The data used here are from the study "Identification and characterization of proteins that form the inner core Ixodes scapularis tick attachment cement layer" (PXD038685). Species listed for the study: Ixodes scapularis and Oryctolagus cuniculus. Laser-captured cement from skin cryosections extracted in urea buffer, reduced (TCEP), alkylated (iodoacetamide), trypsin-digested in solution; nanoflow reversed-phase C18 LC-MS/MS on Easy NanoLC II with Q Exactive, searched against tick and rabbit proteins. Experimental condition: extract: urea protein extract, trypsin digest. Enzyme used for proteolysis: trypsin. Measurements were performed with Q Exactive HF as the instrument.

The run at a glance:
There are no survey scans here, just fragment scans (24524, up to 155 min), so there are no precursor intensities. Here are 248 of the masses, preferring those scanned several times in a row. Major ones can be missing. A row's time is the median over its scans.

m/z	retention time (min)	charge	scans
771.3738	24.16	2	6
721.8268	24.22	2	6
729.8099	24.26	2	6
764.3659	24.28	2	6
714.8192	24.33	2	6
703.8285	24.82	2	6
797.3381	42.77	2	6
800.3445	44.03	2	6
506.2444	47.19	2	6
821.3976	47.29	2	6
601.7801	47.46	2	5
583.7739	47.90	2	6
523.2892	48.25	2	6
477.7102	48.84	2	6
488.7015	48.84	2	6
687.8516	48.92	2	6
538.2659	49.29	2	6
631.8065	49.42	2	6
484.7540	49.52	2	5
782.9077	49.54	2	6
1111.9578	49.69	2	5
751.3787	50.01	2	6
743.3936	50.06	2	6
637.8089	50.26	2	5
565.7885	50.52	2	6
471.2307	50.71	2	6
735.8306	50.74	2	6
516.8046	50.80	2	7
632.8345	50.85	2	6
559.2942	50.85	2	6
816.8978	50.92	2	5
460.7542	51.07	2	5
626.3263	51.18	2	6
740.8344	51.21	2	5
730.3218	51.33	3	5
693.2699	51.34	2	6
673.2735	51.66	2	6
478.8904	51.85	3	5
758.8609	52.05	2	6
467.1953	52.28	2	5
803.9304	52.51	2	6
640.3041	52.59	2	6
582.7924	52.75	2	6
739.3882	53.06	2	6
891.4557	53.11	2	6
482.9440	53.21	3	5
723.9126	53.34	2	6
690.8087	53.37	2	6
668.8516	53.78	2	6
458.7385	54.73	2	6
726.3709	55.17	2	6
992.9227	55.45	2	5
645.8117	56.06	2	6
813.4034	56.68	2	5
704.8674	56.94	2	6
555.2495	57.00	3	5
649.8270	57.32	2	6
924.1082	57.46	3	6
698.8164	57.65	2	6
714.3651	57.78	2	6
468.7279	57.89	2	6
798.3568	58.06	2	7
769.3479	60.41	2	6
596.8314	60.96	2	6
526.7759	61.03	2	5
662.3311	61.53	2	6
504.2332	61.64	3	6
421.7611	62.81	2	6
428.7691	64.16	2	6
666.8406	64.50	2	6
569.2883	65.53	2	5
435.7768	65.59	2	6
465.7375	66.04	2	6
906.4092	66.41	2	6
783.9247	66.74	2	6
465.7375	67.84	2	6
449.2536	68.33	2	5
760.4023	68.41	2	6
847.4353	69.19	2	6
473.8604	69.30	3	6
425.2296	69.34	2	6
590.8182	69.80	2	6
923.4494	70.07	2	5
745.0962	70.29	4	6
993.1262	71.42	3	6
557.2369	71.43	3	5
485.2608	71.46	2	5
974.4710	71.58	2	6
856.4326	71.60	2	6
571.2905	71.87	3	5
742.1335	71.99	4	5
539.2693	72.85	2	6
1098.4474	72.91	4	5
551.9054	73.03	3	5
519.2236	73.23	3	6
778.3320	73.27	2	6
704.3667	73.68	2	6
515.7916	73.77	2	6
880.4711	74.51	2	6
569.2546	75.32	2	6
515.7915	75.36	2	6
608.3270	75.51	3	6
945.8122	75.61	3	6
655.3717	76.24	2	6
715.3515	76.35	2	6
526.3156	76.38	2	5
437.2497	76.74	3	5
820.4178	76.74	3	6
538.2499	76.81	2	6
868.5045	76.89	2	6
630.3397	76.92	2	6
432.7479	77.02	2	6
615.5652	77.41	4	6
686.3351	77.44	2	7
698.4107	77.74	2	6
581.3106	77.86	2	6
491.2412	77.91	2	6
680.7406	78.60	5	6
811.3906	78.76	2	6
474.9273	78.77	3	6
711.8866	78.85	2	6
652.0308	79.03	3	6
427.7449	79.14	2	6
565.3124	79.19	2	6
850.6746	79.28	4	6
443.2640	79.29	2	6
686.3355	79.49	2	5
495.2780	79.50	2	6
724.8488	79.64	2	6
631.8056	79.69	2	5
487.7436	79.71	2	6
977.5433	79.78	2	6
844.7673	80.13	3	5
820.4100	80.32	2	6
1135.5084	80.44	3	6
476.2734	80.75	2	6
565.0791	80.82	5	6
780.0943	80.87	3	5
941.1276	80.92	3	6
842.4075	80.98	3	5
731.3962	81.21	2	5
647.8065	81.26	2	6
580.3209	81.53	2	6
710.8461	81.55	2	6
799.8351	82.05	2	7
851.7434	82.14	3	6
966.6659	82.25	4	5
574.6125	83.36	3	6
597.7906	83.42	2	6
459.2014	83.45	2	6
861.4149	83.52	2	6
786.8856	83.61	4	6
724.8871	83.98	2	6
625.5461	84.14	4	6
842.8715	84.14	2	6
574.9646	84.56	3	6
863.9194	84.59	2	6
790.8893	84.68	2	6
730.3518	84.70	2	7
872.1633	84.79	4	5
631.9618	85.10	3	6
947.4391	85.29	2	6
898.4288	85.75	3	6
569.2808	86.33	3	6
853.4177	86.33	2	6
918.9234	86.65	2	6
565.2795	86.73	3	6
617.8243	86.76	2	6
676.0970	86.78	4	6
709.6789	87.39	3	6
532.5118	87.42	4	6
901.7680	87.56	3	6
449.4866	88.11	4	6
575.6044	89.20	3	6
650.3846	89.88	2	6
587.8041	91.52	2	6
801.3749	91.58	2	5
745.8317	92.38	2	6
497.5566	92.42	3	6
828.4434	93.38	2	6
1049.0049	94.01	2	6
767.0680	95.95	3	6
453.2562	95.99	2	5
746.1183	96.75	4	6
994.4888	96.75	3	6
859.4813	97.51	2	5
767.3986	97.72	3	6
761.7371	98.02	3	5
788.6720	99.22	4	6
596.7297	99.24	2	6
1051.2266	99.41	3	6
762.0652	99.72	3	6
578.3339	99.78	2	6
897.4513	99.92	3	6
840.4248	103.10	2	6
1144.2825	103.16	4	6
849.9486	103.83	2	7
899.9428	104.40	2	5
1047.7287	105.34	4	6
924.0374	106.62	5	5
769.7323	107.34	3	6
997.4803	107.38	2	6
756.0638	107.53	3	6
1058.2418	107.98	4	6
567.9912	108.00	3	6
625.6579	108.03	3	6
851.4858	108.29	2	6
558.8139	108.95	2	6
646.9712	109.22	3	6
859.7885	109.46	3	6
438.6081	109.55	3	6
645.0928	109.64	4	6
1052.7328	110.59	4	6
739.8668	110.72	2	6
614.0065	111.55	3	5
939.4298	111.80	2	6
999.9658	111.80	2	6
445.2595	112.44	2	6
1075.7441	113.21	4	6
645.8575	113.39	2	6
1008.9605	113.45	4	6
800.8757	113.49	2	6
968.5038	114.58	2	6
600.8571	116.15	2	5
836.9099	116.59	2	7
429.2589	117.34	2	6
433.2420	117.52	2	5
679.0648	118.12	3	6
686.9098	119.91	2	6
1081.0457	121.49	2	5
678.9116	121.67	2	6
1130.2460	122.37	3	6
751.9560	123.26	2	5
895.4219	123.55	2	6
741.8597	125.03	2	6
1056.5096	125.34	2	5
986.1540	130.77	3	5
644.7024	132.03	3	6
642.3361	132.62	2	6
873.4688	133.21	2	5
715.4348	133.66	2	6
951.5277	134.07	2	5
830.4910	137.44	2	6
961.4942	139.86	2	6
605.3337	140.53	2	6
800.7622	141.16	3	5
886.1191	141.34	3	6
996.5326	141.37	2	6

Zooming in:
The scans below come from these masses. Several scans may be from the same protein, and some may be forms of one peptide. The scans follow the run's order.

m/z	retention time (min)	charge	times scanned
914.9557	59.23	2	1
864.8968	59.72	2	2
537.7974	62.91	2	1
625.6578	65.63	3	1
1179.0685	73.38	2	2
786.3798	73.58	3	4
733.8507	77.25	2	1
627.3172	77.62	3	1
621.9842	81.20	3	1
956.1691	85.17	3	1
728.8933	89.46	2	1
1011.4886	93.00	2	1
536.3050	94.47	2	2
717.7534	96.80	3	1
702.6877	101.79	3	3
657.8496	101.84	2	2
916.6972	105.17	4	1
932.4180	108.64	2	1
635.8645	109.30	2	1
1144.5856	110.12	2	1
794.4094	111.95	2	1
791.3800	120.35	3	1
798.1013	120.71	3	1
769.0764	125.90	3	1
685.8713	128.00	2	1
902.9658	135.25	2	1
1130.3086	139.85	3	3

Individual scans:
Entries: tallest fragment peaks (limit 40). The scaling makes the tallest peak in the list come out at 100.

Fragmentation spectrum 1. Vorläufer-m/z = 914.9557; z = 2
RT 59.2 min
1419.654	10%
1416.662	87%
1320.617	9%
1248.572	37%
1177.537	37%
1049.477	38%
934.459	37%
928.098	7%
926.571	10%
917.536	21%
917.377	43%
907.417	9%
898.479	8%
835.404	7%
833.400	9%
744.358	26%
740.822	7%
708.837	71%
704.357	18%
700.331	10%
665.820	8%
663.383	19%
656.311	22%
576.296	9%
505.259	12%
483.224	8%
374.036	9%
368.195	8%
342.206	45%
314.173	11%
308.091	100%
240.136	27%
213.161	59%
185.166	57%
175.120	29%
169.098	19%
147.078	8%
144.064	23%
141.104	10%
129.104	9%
Putative peptide: VLEAPAAQDTEQAC(+57.02)AVR (0.99)
From: Putative secretory protein (A0A4D5RLP5)
Fragment annotation: 175.120 y1, 505.259 y4, 576.296 y5, 704.357 y6, 833.400 y7, 1049.477 y9, 1177.537 y10, 1248.572 y11, 1416.662 y13, 708.837 y13(2+), 744.358 y14(2+), 213.161 b2, 342.206 b3, 185.166 a2, 141.104 internal AP-CO, 169.098 internal AP, 240.136 internal APA, 314.173 internal LEA, 368.195 internal PAAQ, 483.224 internal PAAQD

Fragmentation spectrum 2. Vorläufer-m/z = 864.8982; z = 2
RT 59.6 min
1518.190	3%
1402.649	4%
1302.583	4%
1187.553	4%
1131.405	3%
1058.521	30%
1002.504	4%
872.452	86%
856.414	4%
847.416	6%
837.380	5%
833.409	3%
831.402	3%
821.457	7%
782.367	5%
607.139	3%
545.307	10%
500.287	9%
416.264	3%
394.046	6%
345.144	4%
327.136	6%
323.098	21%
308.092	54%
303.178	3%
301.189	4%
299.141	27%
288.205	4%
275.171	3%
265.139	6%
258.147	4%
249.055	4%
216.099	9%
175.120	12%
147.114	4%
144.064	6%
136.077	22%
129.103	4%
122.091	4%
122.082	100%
Putative peptide: YYTNEGEPTEELQR (0.99)
From: Putative cytochrome b5 domain-containing protein (A0A4D5RK65)
Fragment annotation: 175.120 y1, 303.178 y2, 416.264 y3, 545.307 y4, 872.452 y7, 1058.521 y9, 1187.553 y10, 1402.649 y12, 327.136 b2, 299.141 a2, 216.099 internal TN, 345.144 internal TNE, 136.077 Y immonium

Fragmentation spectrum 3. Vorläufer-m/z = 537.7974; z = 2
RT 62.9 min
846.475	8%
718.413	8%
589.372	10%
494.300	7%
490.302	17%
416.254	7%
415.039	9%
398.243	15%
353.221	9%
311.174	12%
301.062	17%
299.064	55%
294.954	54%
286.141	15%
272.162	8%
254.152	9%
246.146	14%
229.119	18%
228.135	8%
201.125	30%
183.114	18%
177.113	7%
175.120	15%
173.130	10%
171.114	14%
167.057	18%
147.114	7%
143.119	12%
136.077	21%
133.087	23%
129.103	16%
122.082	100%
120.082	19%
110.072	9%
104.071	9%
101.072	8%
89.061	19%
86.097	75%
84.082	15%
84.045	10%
Putative peptide: LDGAEVTLTR (0.99)
From: Putative complement component 1 q subcomponent-binding protein mitochondrial-like isoform x1 (A0A4D5S453)
Fragment annotation: 175.120 y1, 490.302 y4, 589.372 y5, 718.413 y6, 846.475 y8, 229.119 b2, 286.141 b3, 201.125 a2, 84.045 E-H2O immonium, 86.097 L/I immonium

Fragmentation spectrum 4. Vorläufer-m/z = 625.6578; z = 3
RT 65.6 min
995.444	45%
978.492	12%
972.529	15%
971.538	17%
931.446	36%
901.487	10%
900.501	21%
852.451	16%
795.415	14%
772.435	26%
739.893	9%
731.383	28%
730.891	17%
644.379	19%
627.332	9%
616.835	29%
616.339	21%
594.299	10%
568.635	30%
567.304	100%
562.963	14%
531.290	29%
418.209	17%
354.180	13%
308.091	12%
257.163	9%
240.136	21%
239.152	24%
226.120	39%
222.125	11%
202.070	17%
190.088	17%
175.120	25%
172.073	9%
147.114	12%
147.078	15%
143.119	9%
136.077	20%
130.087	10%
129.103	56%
Putative peptide: GNPQQIEHAQQLINER (0.99)
From: Putative k-similarity type rna binding protein (A0A4D5S2B2)
Fragment annotation: 175.120 y1, 418.209 y3, 531.290 y4, 644.379 y5, 772.435 y6, 900.501 y7, 971.538 y8, 739.893 y12(2+), 852.451 y14(2+), 568.635 y14(3+), 172.073 b2, 730.891 y12-H2O(2+), 731.383 y12-NH3(2+), 795.415 y13-NH3(2+), 354.180 internal PQQ

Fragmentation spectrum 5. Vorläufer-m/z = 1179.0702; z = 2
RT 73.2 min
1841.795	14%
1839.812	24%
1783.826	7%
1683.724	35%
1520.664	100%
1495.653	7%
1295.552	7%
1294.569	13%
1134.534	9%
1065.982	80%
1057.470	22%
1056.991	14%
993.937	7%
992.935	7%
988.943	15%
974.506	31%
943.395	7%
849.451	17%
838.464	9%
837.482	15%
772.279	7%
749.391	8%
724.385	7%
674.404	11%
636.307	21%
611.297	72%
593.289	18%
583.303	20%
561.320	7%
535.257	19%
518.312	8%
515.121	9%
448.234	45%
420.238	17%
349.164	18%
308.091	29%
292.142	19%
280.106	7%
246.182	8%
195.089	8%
Putative peptide: LIPGHGVYPEC(+57.02)C(+57.02)PQLTC(+57.02)EVK (0.99)
From: Putative single domain von willebrand factor type c (A0A4D5S2K3)
Fragment annotation: 246.182 y2, 535.257 y4, 636.307 y5, 749.391 y6, 974.506 y8, 1134.534 y9, 1294.569 y10, 1520.664 y12, 1683.724 y13, 1839.812 y15, 988.943 y16(2+), 1065.982 y18(2+), 518.312 b5, 674.404 b7, 1057.470 y18-NH3(2+), 195.089 internal GH, 292.142 internal PGH, 349.164 internal PGHG, 448.234 internal PGHGV, 611.297 internal PGHGVY, 772.279 internal PEC(+57.02)C(+57.02)PQ

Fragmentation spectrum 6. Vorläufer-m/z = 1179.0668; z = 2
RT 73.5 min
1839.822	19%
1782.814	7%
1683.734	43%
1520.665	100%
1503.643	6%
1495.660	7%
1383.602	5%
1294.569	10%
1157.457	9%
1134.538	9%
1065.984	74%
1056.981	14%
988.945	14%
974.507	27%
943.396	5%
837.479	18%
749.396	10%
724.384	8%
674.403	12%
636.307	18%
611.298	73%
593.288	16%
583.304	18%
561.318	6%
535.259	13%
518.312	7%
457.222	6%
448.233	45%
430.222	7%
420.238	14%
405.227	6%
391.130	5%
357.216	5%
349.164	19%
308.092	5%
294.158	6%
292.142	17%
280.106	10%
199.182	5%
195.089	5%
The same precursor as scan 5 and at about the same time. Shared peaks include scan 5's y8, y9, y10, y12, y13, y15, y16(2+) and y18(2+).
Putative peptide: LIPGHGVYPEC(+57.02)C(+57.02)PQLTC(+57.02)EVK (0.99)
From: Putative single domain von willebrand factor type c (A0A4D5S2K3)
Fragment annotation: 535.259 y4, 636.307 y5, 749.396 y6, 974.507 y8, 1134.538 y9, 1294.569 y10, 1520.665 y12, 1683.734 y13, 1782.814 y14, 1839.822 y15, 988.945 y16(2+), 1065.984 y18(2+), 518.312 b5, 674.403 b7, 357.216 y3-H2O, 1503.643 y12-NH3, 1056.981 y18-H2O(2+), 199.182 a2, 195.089 internal GH, 292.142 internal PGH, 294.158 internal HGV, 349.164 internal PGHG, 391.130 internal TC(+57.02)E, 405.227 internal IPGH, 448.233 internal PGHGV, 457.222 internal HGVY, 611.298 internal PGHGVY

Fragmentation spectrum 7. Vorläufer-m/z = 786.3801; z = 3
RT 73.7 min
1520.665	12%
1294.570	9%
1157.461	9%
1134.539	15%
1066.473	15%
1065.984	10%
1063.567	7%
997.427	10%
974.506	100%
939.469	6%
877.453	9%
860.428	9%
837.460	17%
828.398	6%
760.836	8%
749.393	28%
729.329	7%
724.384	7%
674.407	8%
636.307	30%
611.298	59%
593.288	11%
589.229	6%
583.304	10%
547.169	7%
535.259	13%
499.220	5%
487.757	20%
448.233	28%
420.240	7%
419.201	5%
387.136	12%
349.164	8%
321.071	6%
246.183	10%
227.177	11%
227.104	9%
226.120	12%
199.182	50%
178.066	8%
The same neutral mass as scan 6, in a different charge state and at about the same time. The peaks in common include that scan's y4, y5, y6, y8, y9, y10, y12 and y18(2+).
Putative peptide: LIPGHGVYPEC(+57.02)C(+57.02)PQLTC(+57.02)EVK (0.99)
From: Putative single domain von willebrand factor type c (A0A4D5S2K3)
Fragment annotation: 246.183 y2, 535.259 y4, 636.307 y5, 749.393 y6, 877.453 y7, 974.506 y8, 487.757 y8(2+), 1134.539 y9, 1294.570 y10, 1520.665 y12, 760.836 y12(2+), 1065.984 y18(2+), 227.177 b2, 674.407 b7, 1063.567 b10, 860.428 y7-NH3, 199.182 a2, 226.120 internal PQ, 227.104 internal PE, 321.071 internal C(+57.02)C(+57.02), 349.164 internal PGHG, 387.136 internal PEC(+57.02), 448.233 internal PGHGV, 547.169 internal PEC(+57.02)C(+57.02), 611.298 internal PGHGVY, 729.329 internal PQLTC(+57.02)E

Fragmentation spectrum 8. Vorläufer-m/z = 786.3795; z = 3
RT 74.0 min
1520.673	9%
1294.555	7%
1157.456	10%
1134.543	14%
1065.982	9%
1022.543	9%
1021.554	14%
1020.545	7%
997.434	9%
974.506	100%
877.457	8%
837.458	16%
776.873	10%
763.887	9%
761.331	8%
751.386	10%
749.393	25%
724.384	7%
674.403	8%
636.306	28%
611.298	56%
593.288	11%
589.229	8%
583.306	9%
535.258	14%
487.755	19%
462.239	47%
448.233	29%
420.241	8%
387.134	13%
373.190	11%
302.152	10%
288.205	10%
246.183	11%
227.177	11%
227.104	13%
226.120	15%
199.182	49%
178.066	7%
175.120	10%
The same precursor as scan 7 and at about the same time. Recurring here: scan 7's y6, y7, y8, y8(2+), y9, y10, y12 and y18(2+).
Putative peptide: LIPGHGVYPEC(+57.02)C(+57.02)PQLTC(+57.02)EVK (0.99)
From: Putative single domain von willebrand factor type c (A0A4D5S2K3)
Fragment annotation: 246.183 y2, 535.258 y4, 636.306 y5, 749.393 y6, 877.457 y7, 974.506 y8, 487.755 y8(2+), 1134.543 y9, 1294.555 y10, 1520.673 y12, 1065.982 y18(2+), 227.177 b2, 674.403 b7, 199.182 a2, 226.120 internal PQ, 227.104 internal PE, 387.134 internal PEC(+57.02), 448.233 internal PGHGV, 611.298 internal PGHGVY

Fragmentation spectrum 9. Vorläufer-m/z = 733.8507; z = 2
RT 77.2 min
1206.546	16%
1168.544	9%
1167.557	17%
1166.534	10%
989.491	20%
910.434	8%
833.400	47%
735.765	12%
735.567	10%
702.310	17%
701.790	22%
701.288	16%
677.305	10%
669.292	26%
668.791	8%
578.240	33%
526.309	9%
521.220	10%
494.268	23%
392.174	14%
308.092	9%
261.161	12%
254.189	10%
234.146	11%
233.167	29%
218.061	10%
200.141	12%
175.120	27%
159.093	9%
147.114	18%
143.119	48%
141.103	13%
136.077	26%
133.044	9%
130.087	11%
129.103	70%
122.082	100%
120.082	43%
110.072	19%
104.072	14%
Putative peptide: IFGC(+57.02)GVVGVGEGC(+57.02)R (0.99)
From: Putative single domain von willebrand factor type c (A0A4D5S2K3)
Fragment annotation: 175.120 y1, 392.174 y3, 521.220 y4, 578.240 y5, 677.305 y6, 833.400 y8, 989.491 y10, 1206.546 y12, 261.161 b2, 668.791 y13-NH3(2+), 233.167 a2, 120.082 F immonium, 133.044 C(cam) immonium

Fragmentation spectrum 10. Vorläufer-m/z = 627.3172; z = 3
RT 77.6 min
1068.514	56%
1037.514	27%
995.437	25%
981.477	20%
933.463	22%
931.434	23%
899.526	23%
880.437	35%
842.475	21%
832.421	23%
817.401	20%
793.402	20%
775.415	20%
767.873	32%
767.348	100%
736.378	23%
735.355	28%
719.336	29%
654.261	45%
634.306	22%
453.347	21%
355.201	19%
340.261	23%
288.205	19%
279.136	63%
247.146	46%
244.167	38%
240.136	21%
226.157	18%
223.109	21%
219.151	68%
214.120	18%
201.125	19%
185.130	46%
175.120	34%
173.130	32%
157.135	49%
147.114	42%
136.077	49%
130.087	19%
Putative peptide: VFVGGLGDNM(+15.99)AKEELER (0.60)
From: Alternative splicing factor SRp20/9G8, putative (IscW_ISCW006983, B7PWM5), if the peptide is right
Fragment annotation: 175.120 y1, 767.873 y14(2+), 817.401 y15(2+), 247.146 b2, 219.151 a2

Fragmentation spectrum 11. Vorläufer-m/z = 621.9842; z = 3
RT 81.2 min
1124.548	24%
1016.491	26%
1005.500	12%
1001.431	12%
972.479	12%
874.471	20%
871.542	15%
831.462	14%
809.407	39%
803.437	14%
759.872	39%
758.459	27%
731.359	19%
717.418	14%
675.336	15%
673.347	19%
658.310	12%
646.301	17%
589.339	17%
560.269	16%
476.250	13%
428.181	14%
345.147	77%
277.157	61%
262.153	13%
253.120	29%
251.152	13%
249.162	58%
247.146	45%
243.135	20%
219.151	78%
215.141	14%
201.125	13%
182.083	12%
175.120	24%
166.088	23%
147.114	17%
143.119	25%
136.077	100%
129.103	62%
Putative peptide: VFVGGLGDNMAKEELER (0.99)
From: Alternative splicing factor SRp20/9G8, putative (IscW_ISCW006983, B7PWM5)
Fragment annotation: 175.120 y1, 675.336 y5, 803.437 y6, 874.471 y7, 1005.500 y8, 646.301 y11(2+), 731.359 y13(2+), 759.872 y14(2+), 809.407 y15(2+), 247.146 b2, 658.310 y5-NH3, 972.479 b10-H2O, 219.151 a2

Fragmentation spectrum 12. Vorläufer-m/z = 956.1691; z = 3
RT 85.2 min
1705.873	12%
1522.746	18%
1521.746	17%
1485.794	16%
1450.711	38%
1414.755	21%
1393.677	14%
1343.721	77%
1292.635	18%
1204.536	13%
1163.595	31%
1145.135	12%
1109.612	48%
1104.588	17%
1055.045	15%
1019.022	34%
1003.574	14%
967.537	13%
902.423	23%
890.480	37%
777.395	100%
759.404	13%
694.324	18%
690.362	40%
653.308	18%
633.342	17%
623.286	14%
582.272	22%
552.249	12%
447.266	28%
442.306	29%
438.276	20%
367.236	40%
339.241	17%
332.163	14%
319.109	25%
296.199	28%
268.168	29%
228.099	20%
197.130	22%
Putative peptide: APVVAYSAAPYAGYAAPAAHYGYAAPVVK (0.90)
From: Uncharacterized protein (IscW_ISCW019776, B7PWU3)
Fragment annotation: 442.306 y4, 967.537 y9, 1104.588 y10, 1343.721 y13, 1414.755 y14, 1485.794 y15, 1705.873 y17, 1019.022 y20(2+), 268.168 b3, 367.236 b4, 438.276 b5, 759.404 b8, 339.241 a4, 296.199 internal PVV, 332.163 internal APY, 552.249 internal PYAGY, 623.286 internal PYAGYA

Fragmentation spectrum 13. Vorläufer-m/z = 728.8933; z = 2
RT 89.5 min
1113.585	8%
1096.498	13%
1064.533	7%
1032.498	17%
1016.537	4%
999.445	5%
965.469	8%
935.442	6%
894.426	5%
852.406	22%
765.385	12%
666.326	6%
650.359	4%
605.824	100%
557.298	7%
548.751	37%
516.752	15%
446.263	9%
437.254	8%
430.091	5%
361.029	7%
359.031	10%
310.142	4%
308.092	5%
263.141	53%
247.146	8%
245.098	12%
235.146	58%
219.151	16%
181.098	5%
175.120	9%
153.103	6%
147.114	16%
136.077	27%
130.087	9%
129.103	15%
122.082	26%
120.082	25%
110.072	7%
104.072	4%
Putative peptide: VFPPDQLVDEAVK (0.90)
From: Probable enoyl-CoA hydratase, mitochondrial (IscW_ISCW012475, B7QBM8)
Fragment annotation: 147.114 y1, 446.263 y4, 1016.537 y9, 1113.585 y10, 557.298 y10(2+), 605.824 y11(2+), 247.146 b2, 129.103 y1-H2O, 130.087 y1-NH3, 666.326 b6-H2O, 219.151 a2, 310.142 internal PPD, 650.359 internal PPDQLV, 120.082 F immonium
Probable second peptide in the scan: YVVPM(+15.99)WNDVYR [z=2] - 175.120 y1, 263.141 b2, 437.254 y3, 852.406 y6, 999.445 y7, 1096.498 y8

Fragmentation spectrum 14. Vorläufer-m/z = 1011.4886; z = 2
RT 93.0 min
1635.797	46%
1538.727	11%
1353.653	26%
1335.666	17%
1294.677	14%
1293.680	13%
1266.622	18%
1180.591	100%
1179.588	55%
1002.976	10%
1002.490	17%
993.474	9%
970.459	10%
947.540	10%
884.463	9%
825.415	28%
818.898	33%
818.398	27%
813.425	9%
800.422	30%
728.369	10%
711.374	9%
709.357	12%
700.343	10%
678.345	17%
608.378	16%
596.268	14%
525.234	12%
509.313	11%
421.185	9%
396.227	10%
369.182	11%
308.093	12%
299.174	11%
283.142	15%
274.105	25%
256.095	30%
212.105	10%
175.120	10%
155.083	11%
Putative peptide: GSELPGGASSPAWFSSESLR (0.90)
From: Putative secretory protein (A0A4D5RLP5)
Fragment annotation: 175.120 y1, 678.345 y6, 825.415 y7, 1179.588 y10, 1266.622 y11, 1353.653 y12, 1538.727 y15, 1635.797 y16, 818.398 y16(2+), 274.105 b3, 256.095 b3-H2O, 369.182 b4-H2O, 993.474 b12-H2O, 1002.490 precursor-H2O(2+), 1002.976 precursor-NH3(2+), 155.083 internal PG, 212.105 internal PGG, 283.142 internal PGGA, 818.898 y16(2+) iso1

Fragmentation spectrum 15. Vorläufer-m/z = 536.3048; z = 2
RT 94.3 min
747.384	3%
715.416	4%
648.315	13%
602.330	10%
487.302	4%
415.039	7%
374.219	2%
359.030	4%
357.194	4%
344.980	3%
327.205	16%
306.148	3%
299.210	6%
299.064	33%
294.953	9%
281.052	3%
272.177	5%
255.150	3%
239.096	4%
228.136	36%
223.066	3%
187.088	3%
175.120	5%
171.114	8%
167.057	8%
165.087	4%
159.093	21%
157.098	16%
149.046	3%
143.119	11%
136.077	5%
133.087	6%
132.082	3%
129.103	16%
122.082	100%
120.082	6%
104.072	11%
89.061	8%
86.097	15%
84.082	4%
Putative peptide: VAWLDLAQR (0.99)
From: Putative secretory protein (A0A4D5RLP5)
Fragment annotation: 175.120 y1, 374.219 y3, 487.302 y4, 602.330 y5, 715.416 y6, 171.114 b2, 357.194 b3, 143.119 a2, 86.097 L/I immonium, 159.093 W immonium

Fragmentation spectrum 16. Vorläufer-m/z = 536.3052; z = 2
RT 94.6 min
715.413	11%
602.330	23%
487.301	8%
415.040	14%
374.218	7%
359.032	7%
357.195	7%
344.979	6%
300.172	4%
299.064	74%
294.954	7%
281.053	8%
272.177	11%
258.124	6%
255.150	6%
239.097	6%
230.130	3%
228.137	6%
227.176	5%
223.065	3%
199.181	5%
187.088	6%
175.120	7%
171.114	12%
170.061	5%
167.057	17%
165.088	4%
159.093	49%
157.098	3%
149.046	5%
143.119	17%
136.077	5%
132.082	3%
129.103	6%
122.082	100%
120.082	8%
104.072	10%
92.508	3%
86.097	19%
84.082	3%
Same precursor as scan 15 and at about the same time. The peaks in common include that scan's b2, b3, y1, y3, y4, y5 and y6.
Putative peptide: VAWLDLAQR (0.99)
From: Putative secretory protein (A0A4D5RLP5)
Fragment annotation: 175.120 y1, 374.218 y3, 487.301 y4, 602.330 y5, 715.413 y6, 171.114 b2, 357.195 b3, 143.119 a2, 86.097 L/I immonium, 159.093 W immonium

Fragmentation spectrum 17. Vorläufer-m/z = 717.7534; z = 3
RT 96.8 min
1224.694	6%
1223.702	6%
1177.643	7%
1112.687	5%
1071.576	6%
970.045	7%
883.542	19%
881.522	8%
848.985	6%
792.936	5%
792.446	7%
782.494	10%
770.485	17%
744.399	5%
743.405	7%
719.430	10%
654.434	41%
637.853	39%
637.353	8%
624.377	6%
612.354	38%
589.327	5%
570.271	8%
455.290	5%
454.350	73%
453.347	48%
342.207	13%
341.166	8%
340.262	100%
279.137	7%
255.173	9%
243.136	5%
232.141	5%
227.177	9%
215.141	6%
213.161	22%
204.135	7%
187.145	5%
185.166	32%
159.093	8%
Putative peptide: IVELLVEDGATIQPGKDILK (0.90)
From: Dihydrolipoyllysine-residue succinyltransferase component of 2-oxoglutarate dehydrogenase complex, mitochondrial (A0A4D5RJY6)
Fragment annotation: 187.145 y3(2+), 770.485 y7, 1112.687 y10, 792.446 y15(2+), 848.985 y16(2+), 970.045 y18(2+), 213.161 b2, 342.207 b3, 455.290 b4, 881.522 y8-NH3, 1223.702 y12-NH3, 612.354 y12-NH3(2+), 185.166 a2, 624.377 internal PGKDIL

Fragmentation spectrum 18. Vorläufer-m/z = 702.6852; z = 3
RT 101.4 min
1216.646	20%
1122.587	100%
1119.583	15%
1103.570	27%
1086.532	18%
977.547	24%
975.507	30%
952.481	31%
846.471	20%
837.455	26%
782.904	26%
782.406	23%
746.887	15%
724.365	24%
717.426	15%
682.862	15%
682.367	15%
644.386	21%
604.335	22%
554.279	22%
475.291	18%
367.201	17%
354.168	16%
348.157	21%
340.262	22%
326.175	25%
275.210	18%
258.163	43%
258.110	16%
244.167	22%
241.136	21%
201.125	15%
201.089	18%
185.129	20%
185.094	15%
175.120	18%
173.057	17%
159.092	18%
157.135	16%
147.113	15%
Putative peptide: GDQELAEFLQEEIEAEKK (0.99)
From: Putative complement component 1 q subcomponent-binding protein mitochondrial-like isoform x1 (A0A4D5S453)
Fragment annotation: 147.113 y1, 275.210 y2, 475.291 y4, 604.335 y5, 717.426 y6, 846.471 y7, 975.507 y8, 1103.570 y9, 1216.646 y10, 682.367 y11(2+), 746.887 y12(2+), 782.406 y13(2+), 173.057 b2, 1086.532 y9-NH3, 348.157 internal AEF, 782.904 y13(2+) iso1

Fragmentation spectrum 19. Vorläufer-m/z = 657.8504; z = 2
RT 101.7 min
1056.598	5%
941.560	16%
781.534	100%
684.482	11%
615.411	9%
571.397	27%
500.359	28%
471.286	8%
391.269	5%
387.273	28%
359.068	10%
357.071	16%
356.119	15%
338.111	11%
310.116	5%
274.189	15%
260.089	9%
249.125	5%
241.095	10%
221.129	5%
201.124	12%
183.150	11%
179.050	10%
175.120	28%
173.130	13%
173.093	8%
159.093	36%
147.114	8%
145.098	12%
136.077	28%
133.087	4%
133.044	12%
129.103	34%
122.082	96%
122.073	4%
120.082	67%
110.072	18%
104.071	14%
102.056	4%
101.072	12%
Putative peptide: GGSGDC(+57.02)PLALLVR (0.99)
From: Putative secretory protein (A0A4D5RLP5)
Fragment annotation: 175.120 y1, 274.189 y2, 387.273 y3, 500.359 y4, 571.397 y5, 684.482 y6, 781.534 y7, 391.269 y7(2+), 941.560 y8, 471.286 y8(2+), 1056.598 y9, 241.095 b4-H2O, 356.119 b5-H2O, 260.089 internal SGD, 133.044 C(cam) immonium

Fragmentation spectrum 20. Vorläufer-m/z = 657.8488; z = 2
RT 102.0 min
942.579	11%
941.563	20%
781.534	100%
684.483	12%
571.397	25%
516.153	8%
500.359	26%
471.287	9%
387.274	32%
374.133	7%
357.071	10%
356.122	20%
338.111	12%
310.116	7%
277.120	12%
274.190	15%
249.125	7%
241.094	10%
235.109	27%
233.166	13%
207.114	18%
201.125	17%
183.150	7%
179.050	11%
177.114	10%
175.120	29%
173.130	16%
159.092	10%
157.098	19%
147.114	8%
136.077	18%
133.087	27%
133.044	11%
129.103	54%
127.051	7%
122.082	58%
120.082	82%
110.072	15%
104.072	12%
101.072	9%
Same precursor as scan 19 and at about the same time. Recurring here: that scan's y2, y3, y4, y5, y6, y7, y8 and y8(2+).
Putative peptide: GGSGDC(+57.02)PLALLVR (0.99)
From: Putative secretory protein (A0A4D5RLP5)
Fragment annotation: 175.120 y1, 274.190 y2, 387.274 y3, 500.359 y4, 571.397 y5, 684.483 y6, 781.534 y7, 941.563 y8, 471.287 y8(2+), 374.133 b5, 241.094 b4-H2O, 356.122 b5-H2O, 516.153 b6-H2O, 133.044 C(cam) immonium

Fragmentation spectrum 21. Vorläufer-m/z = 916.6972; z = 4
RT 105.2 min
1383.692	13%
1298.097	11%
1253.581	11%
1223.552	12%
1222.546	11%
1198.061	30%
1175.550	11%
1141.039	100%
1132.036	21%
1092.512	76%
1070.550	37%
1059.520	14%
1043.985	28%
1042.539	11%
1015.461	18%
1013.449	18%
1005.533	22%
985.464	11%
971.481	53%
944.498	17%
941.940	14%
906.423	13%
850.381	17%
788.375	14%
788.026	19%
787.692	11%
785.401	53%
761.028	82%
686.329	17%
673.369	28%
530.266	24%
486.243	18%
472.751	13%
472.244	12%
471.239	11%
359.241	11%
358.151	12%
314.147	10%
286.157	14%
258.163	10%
Putative peptide: YGHLSQVWVAQNPPGFAFVEFDDDRDANEAIR (0.99)
From: Alternative splicing factor SRp20/9G8, putative (IscW_ISCW006983, B7PWM5)
Fragment annotation: 359.241 y3, 673.369 y6, 944.498 y8, 472.751 y8(2+), 1059.520 y9, 530.266 y9(2+), 906.423 y15(2+), 941.940 y16(2+), 1043.985 y18(2+), 1092.512 y19(2+), 1141.039 y20(2+), 761.028 y20(3+), 1198.061 y21(2+), 358.151 b3, 471.239 b4, 686.329 b6, 785.401 b7, 971.481 b8, 486.243 b8(2+), 1070.550 b9, 1383.692 b12, 1132.036 y20-H2O(2+), 1253.581 y22-NH3(2+), 258.163 internal VW-CO, 286.157 internal VW, 314.147 internal AQN

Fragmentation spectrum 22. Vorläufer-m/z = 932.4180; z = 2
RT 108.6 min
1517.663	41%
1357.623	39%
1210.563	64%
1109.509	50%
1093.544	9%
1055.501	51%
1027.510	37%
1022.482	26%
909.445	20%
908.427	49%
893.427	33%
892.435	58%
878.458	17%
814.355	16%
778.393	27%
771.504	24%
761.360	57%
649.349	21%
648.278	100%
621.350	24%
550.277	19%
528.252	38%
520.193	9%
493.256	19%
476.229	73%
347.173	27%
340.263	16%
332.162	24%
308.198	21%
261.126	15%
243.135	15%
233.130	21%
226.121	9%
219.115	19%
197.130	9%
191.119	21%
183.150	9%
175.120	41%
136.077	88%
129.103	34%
Putative peptide: FAQC(+57.02)FTSNFLGDWDR (0.99)
From: Probable enoyl-CoA hydratase, mitochondrial (IscW_ISCW012475, B7QBM8)
Fragment annotation: 175.120 y1, 476.229 y3, 648.278 y5, 761.360 y6, 908.427 y7, 1022.482 y8, 1109.509 y9, 1210.563 y10, 1357.623 y11, 1517.663 y12, 219.115 b2, 347.173 b3, 814.355 y13-H2O(2+), 191.119 a2

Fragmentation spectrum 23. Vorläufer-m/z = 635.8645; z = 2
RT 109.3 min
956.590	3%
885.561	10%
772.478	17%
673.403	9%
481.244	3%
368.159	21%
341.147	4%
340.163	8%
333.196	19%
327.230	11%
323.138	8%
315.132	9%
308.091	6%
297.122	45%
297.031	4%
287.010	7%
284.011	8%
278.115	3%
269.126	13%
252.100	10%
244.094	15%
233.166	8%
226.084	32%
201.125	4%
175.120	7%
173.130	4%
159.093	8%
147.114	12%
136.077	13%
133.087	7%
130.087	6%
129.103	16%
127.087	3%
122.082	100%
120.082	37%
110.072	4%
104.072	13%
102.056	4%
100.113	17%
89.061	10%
Putative peptide: ENAALVNLLWK (0.99)
From: Putative secretory protein (A0A4D5RLP5)
Fragment annotation: 147.114 y1, 333.196 y2, 673.403 y5, 772.478 y6, 885.561 y7, 956.590 y8, 244.094 b2, 315.132 b3, 129.103 y1-H2O, 130.087 y1-NH3, 226.084 b2-H2O, 297.122 b3-H2O, 368.159 b4-H2O, 481.244 b5-H2O, 102.056 a1, 159.093 W immonium

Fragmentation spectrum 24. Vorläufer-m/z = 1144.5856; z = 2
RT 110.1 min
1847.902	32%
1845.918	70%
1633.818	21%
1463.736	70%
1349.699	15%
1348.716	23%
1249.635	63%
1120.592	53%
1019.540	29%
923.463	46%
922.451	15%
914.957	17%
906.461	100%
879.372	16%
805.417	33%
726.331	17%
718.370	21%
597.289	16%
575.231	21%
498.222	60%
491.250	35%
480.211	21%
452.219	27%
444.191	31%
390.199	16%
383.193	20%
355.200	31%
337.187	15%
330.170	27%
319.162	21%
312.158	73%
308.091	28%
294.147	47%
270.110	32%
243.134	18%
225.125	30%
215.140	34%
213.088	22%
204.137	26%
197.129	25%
Putative peptide: EISLPDGIDVETITSNLTADGK (0.99)
From: SHSP domain-containing protein (8032365, B7PWF4)
Fragment annotation: 204.137 y2, 319.162 y3, 390.199 y4, 491.250 y5, 718.370 y7, 805.417 y8, 906.461 y9, 1019.540 y10, 1120.592 y11, 1249.635 y12, 1348.716 y13, 1463.736 y14, 1633.818 y16, 1845.918 y18, 923.463 y18(2+), 243.134 b2, 330.170 b3, 914.957 y18-NH3(2+), 225.125 b2-H2O, 312.158 b3-H2O, 922.451 b9-H2O, 215.140 a2, 213.088 internal PD, 270.110 internal PDG, 383.193 internal LPDG, 498.222 internal PDGID, 597.289 internal PDGIDV

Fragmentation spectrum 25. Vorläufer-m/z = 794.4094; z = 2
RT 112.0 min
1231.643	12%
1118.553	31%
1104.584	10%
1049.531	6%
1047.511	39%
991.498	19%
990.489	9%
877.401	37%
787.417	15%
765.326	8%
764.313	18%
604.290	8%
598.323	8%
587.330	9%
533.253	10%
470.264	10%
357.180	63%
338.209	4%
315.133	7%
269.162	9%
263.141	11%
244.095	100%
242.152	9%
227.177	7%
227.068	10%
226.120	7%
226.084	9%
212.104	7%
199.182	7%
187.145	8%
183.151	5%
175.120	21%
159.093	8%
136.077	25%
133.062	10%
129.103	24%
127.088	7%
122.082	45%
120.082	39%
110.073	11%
Putative peptide: DQLLAGIIC(+57.02)AGWDR (0.99)
From: Proteasome subunit beta (A0A4D5RL87)
Fragment annotation: 175.120 y1, 533.253 y4, 604.290 y5, 764.313 y6, 877.401 y7, 990.489 y8, 1047.511 y9, 1118.553 y10, 1231.643 y11, 244.095 b2, 357.180 b3, 470.264 b4, 598.323 b6, 226.084 b2-H2O, 227.068 b2-NH3, 199.182 internal LL-CO, 227.177 internal LL, 242.152 internal QL, 159.093 W immonium

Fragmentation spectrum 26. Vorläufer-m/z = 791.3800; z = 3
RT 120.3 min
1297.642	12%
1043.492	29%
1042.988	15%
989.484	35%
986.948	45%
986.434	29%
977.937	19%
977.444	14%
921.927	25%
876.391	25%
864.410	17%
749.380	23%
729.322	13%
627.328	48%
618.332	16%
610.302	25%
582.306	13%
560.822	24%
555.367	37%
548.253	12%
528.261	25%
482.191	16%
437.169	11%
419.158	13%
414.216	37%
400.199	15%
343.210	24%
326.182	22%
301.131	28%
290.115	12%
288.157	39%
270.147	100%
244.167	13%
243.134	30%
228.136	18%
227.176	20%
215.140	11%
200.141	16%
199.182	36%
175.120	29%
Putative peptide: SSLLEDDDFDDFFRDIVPAR (0.99)
From: SHSP domain-containing protein (8032365, B7PWF4)
Fragment annotation: 175.120 y1, 343.210 y3, 555.367 y5, 560.822 y9(2+), 618.332 y10(2+), 749.380 y12(2+), 864.410 y14(2+), 921.927 y15(2+), 986.434 y16(2+), 1042.988 y17(2+), 288.157 b3, 326.182 y3-NH3, 977.444 y16-H2O(2+), 977.937 y16-NH3(2+), 270.147 b3-H2O, 199.182 internal LL-CO, 215.140 internal LE-CO, 227.176 internal LL, 243.134 internal LE, 1043.492 y17(2+) iso1

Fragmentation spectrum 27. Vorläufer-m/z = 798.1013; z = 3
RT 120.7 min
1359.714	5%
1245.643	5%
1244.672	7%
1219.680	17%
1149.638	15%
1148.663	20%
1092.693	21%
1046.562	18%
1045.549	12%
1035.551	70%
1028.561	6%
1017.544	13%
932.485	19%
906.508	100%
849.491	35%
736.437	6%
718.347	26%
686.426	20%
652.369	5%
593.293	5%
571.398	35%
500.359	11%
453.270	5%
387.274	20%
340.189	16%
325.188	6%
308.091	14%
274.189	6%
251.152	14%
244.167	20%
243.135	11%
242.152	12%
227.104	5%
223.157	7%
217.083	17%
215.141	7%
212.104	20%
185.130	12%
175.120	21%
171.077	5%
Putative peptide: TDFTKPELLQAIEGYDALIVR (0.99)
From: D-3-phosphoglycerate dehydrogenase (A0A4D5S7F6)
Fragment annotation: 175.120 y1, 274.189 y2, 387.274 y3, 500.359 y4, 571.398 y5, 686.426 y6, 849.491 y7, 906.508 y8, 1035.551 y9, 1219.680 y11, 217.083 b2, 593.293 b5, 932.485 b8, 1045.549 b9, 1244.672 b11, 1017.544 y9-H2O, 185.130 internal AI, 215.141 internal EL-CO, 227.104 internal PE, 242.152 internal LQ, 243.135 internal EL, 340.189 internal PEL, 652.369 internal PELLQA

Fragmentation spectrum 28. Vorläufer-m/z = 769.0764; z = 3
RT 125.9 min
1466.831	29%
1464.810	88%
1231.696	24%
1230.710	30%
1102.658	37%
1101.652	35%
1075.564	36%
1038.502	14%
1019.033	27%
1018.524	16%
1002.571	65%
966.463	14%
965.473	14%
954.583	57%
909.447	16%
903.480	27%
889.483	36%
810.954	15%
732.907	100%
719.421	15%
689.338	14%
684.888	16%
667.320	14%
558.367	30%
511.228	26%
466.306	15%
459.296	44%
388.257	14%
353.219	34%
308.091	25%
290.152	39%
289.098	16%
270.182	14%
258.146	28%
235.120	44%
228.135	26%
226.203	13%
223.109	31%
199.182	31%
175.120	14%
Putative peptide: none found

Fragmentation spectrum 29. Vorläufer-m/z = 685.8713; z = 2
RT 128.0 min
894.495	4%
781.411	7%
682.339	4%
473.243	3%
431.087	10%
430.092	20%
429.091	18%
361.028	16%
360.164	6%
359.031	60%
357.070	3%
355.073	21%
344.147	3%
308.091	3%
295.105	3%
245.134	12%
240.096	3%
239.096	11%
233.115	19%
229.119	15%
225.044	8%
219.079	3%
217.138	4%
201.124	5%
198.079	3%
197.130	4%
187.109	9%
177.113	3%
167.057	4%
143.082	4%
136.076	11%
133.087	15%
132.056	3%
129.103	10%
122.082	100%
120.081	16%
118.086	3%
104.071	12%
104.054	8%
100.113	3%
Putative peptide: AAVEDPVVLMLDV (0.90)
From: Dihydrolipoyllysine-residue succinyltransferase component of 2-oxoglutarate dehydrogenase complex, mitochondrial (A0A4D5RJY6)
Fragment annotation: 118.086 y1, 233.115 y2, 143.082 b2, 682.339 b7, 781.411 b8, 894.495 b9, 104.054 M immonium

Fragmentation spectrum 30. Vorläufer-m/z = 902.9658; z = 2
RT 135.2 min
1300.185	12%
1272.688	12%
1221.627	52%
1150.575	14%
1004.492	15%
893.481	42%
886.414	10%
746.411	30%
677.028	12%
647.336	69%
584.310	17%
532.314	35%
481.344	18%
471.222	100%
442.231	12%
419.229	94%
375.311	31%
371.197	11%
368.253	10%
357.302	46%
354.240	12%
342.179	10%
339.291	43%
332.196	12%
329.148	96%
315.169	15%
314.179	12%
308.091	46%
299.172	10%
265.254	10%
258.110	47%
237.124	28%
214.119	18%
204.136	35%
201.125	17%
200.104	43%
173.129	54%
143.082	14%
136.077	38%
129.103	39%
Putative peptide: (+43.01)-VAQEIAEQFVDLSQGK (0.85)
From: D-3-phosphoglycerate dehydrogenase (A0A4D5S7F6)
Fragment annotation: 204.136 y2, 332.196 y3, 419.229 y4, 532.314 y5, 647.336 y6, 746.411 y7, 893.481 y8, 1150.575 y10, 1221.627 y11, 143.082 b1, 214.119 b2, 342.179 b3, 471.222 b4, 584.310 b5, 129.103 y1-H2O, 315.169 y3-NH3, 314.179 a3, 173.129 internal LS-CO, 200.104 internal AQ, 201.125 internal LS, 258.110 internal QE, 329.148 internal AQE, 371.197 internal QEI, 442.231 internal AQEI

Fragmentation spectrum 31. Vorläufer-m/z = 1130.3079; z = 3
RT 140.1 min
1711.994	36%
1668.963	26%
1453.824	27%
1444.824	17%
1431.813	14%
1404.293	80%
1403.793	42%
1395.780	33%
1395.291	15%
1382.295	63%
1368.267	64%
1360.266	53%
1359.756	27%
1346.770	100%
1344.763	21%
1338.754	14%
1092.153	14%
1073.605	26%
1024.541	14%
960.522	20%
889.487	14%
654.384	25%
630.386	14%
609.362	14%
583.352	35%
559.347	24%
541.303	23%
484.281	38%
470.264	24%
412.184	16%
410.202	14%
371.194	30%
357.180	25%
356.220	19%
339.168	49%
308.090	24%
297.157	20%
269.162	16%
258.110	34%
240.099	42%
Putative peptide: no reliable match

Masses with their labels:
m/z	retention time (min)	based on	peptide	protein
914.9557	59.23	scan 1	VLEAPAAQDTEQAC(+57.02)AVR	Putative secretory protein (A0A4D5RLP5)
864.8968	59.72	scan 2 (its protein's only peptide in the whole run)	YYTNEGEPTEELQR	Putative cytochrome b5 domain-containing protein (A0A4D5RK65) (rests on one peptide)
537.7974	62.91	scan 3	LDGAEVTLTR	Putative complement component 1 q subcomponent-binding protein mitochondrial-like isoform x1 (A0A4D5S453)
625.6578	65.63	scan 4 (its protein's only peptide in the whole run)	GNPQQIEHAQQLINER	Putative k-similarity type rna binding protein (A0A4D5S2B2) (rests on one peptide)
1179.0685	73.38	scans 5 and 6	LIPGHGVYPEC(+57.02)C(+57.02)PQLTC(+57.02)EVK	Putative single domain von willebrand factor type c (A0A4D5S2K3)
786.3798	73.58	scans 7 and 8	LIPGHGVYPEC(+57.02)C(+57.02)PQLTC(+57.02)EVK	Putative single domain von willebrand factor type c (A0A4D5S2K3)
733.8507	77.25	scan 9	IFGC(+57.02)GVVGVGEGC(+57.02)R	Putative single domain von willebrand factor type c (A0A4D5S2K3)
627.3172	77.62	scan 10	VFVGGLGDNM(+15.99)AKEELER (uncertain)	Alternative splicing factor SRp20/9G8, putative (B7PWM5), if the peptide is right
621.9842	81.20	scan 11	VFVGGLGDNMAKEELER	Alternative splicing factor SRp20/9G8, putative (B7PWM5)
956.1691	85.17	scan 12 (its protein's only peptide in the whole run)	APVVAYSAAPYAGYAAPAAHYGYAAPVVK	Uncharacterized protein (B7PWU3) (rests on one peptide)
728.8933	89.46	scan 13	VFPPDQLVDEAVK	Probable enoyl-CoA hydratase, mitochondrial (B7QBM8)
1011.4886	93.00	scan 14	GSELPGGASSPAWFSSESLR	Putative secretory protein (A0A4D5RLP5)
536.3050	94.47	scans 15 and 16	VAWLDLAQR	Putative secretory protein (A0A4D5RLP5)
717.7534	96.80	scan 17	IVELLVEDGATIQPGKDILK	Dihydrolipoyllysine-residue succinyltransferase component of 2-oxoglutarate dehydrogenase complex, mitochondrial (A0A4D5RJY6)
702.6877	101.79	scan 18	GDQELAEFLQEEIEAEKK	Putative complement component 1 q subcomponent-binding protein mitochondrial-like isoform x1 (A0A4D5S453)
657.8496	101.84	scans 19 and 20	GGSGDC(+57.02)PLALLVR	Putative secretory protein (A0A4D5RLP5)
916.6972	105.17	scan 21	YGHLSQVWVAQNPPGFAFVEFDDDRDANEAIR	Alternative splicing factor SRp20/9G8, putative (B7PWM5)
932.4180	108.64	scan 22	FAQC(+57.02)FTSNFLGDWDR	Probable enoyl-CoA hydratase, mitochondrial (B7QBM8)
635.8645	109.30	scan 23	ENAALVNLLWK	Putative secretory protein (A0A4D5RLP5)
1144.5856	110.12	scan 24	EISLPDGIDVETITSNLTADGK	SHSP domain-containing protein (B7PWF4)
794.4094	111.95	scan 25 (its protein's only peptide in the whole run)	DQLLAGIIC(+57.02)AGWDR	Proteasome subunit beta (A0A4D5RL87) (rests on one peptide)
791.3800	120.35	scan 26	SSLLEDDDFDDFFRDIVPAR	SHSP domain-containing protein (B7PWF4)
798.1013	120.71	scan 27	TDFTKPELLQAIEGYDALIVR	D-3-phosphoglycerate dehydrogenase (A0A4D5S7F6)
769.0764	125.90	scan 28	unknown	-
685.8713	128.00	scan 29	AAVEDPVVLMLDV	Dihydrolipoyllysine-residue succinyltransferase component of 2-oxoglutarate dehydrogenase complex, mitochondrial (A0A4D5RJY6)
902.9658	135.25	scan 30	(+43.01)-VAQEIAEQFVDLSQGK	D-3-phosphoglycerate dehydrogenase (A0A4D5S7F6)
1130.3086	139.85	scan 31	unknown	-

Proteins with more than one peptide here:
- Scans 1, 14, 15, 16, 19, 20 and 23: 5 peptides of Putative secretory protein (A0A4D5RLP5). These scans cover residues 533-541, 593-605, 746-756 and 774-810 of its 816 residues.
- Scans 3 and 18: 2 peptides of Putative complement component 1 q subcomponent-binding protein mitochondrial-like isoform x1 (A0A4D5S453). These scans cover residues 73-90 and 107-116 of its 315 residues.
- Scans 5, 6, 7, 8 and 9: 2 peptides of Putative single domain von willebrand factor type c (A0A4D5S2K3). These scans cover residues 78-111 of its 127 residues.
- Scans 11 and 21: 2 peptides of Alternative splicing factor SRp20/9G8, putative (IscW_ISCW006983, B7PWM5). These scans cover residues 79-95 and 100-131 of its 241 residues. Scan 10 may belong here too.
- Scans 13 and 22: 2 peptides of Probable enoyl-CoA hydratase, mitochondrial (IscW_ISCW012475, B7QBM8). These scans cover residues 108-122 and 212-224 of its 290 residues.
- Scans 17 and 29: 2 peptides of Dihydrolipoyllysine-residue succinyltransferase component of 2-oxoglutarate dehydrogenase complex, mitochondrial (A0A4D5RJY6). These scans cover residues 135-154 and 580-592 of its 592 residues.
- Scans 24 and 26: 2 peptides of SHSP domain-containing protein (8032365, B7PWF4). These scans cover residues 72-91 and 154-175 of its 212 residues.
- Scans 27 and 30: 2 peptides of D-3-phosphoglycerate dehydrogenase (A0A4D5S7F6). These scans cover residues 54-74 and 315-330 of its 494 residues.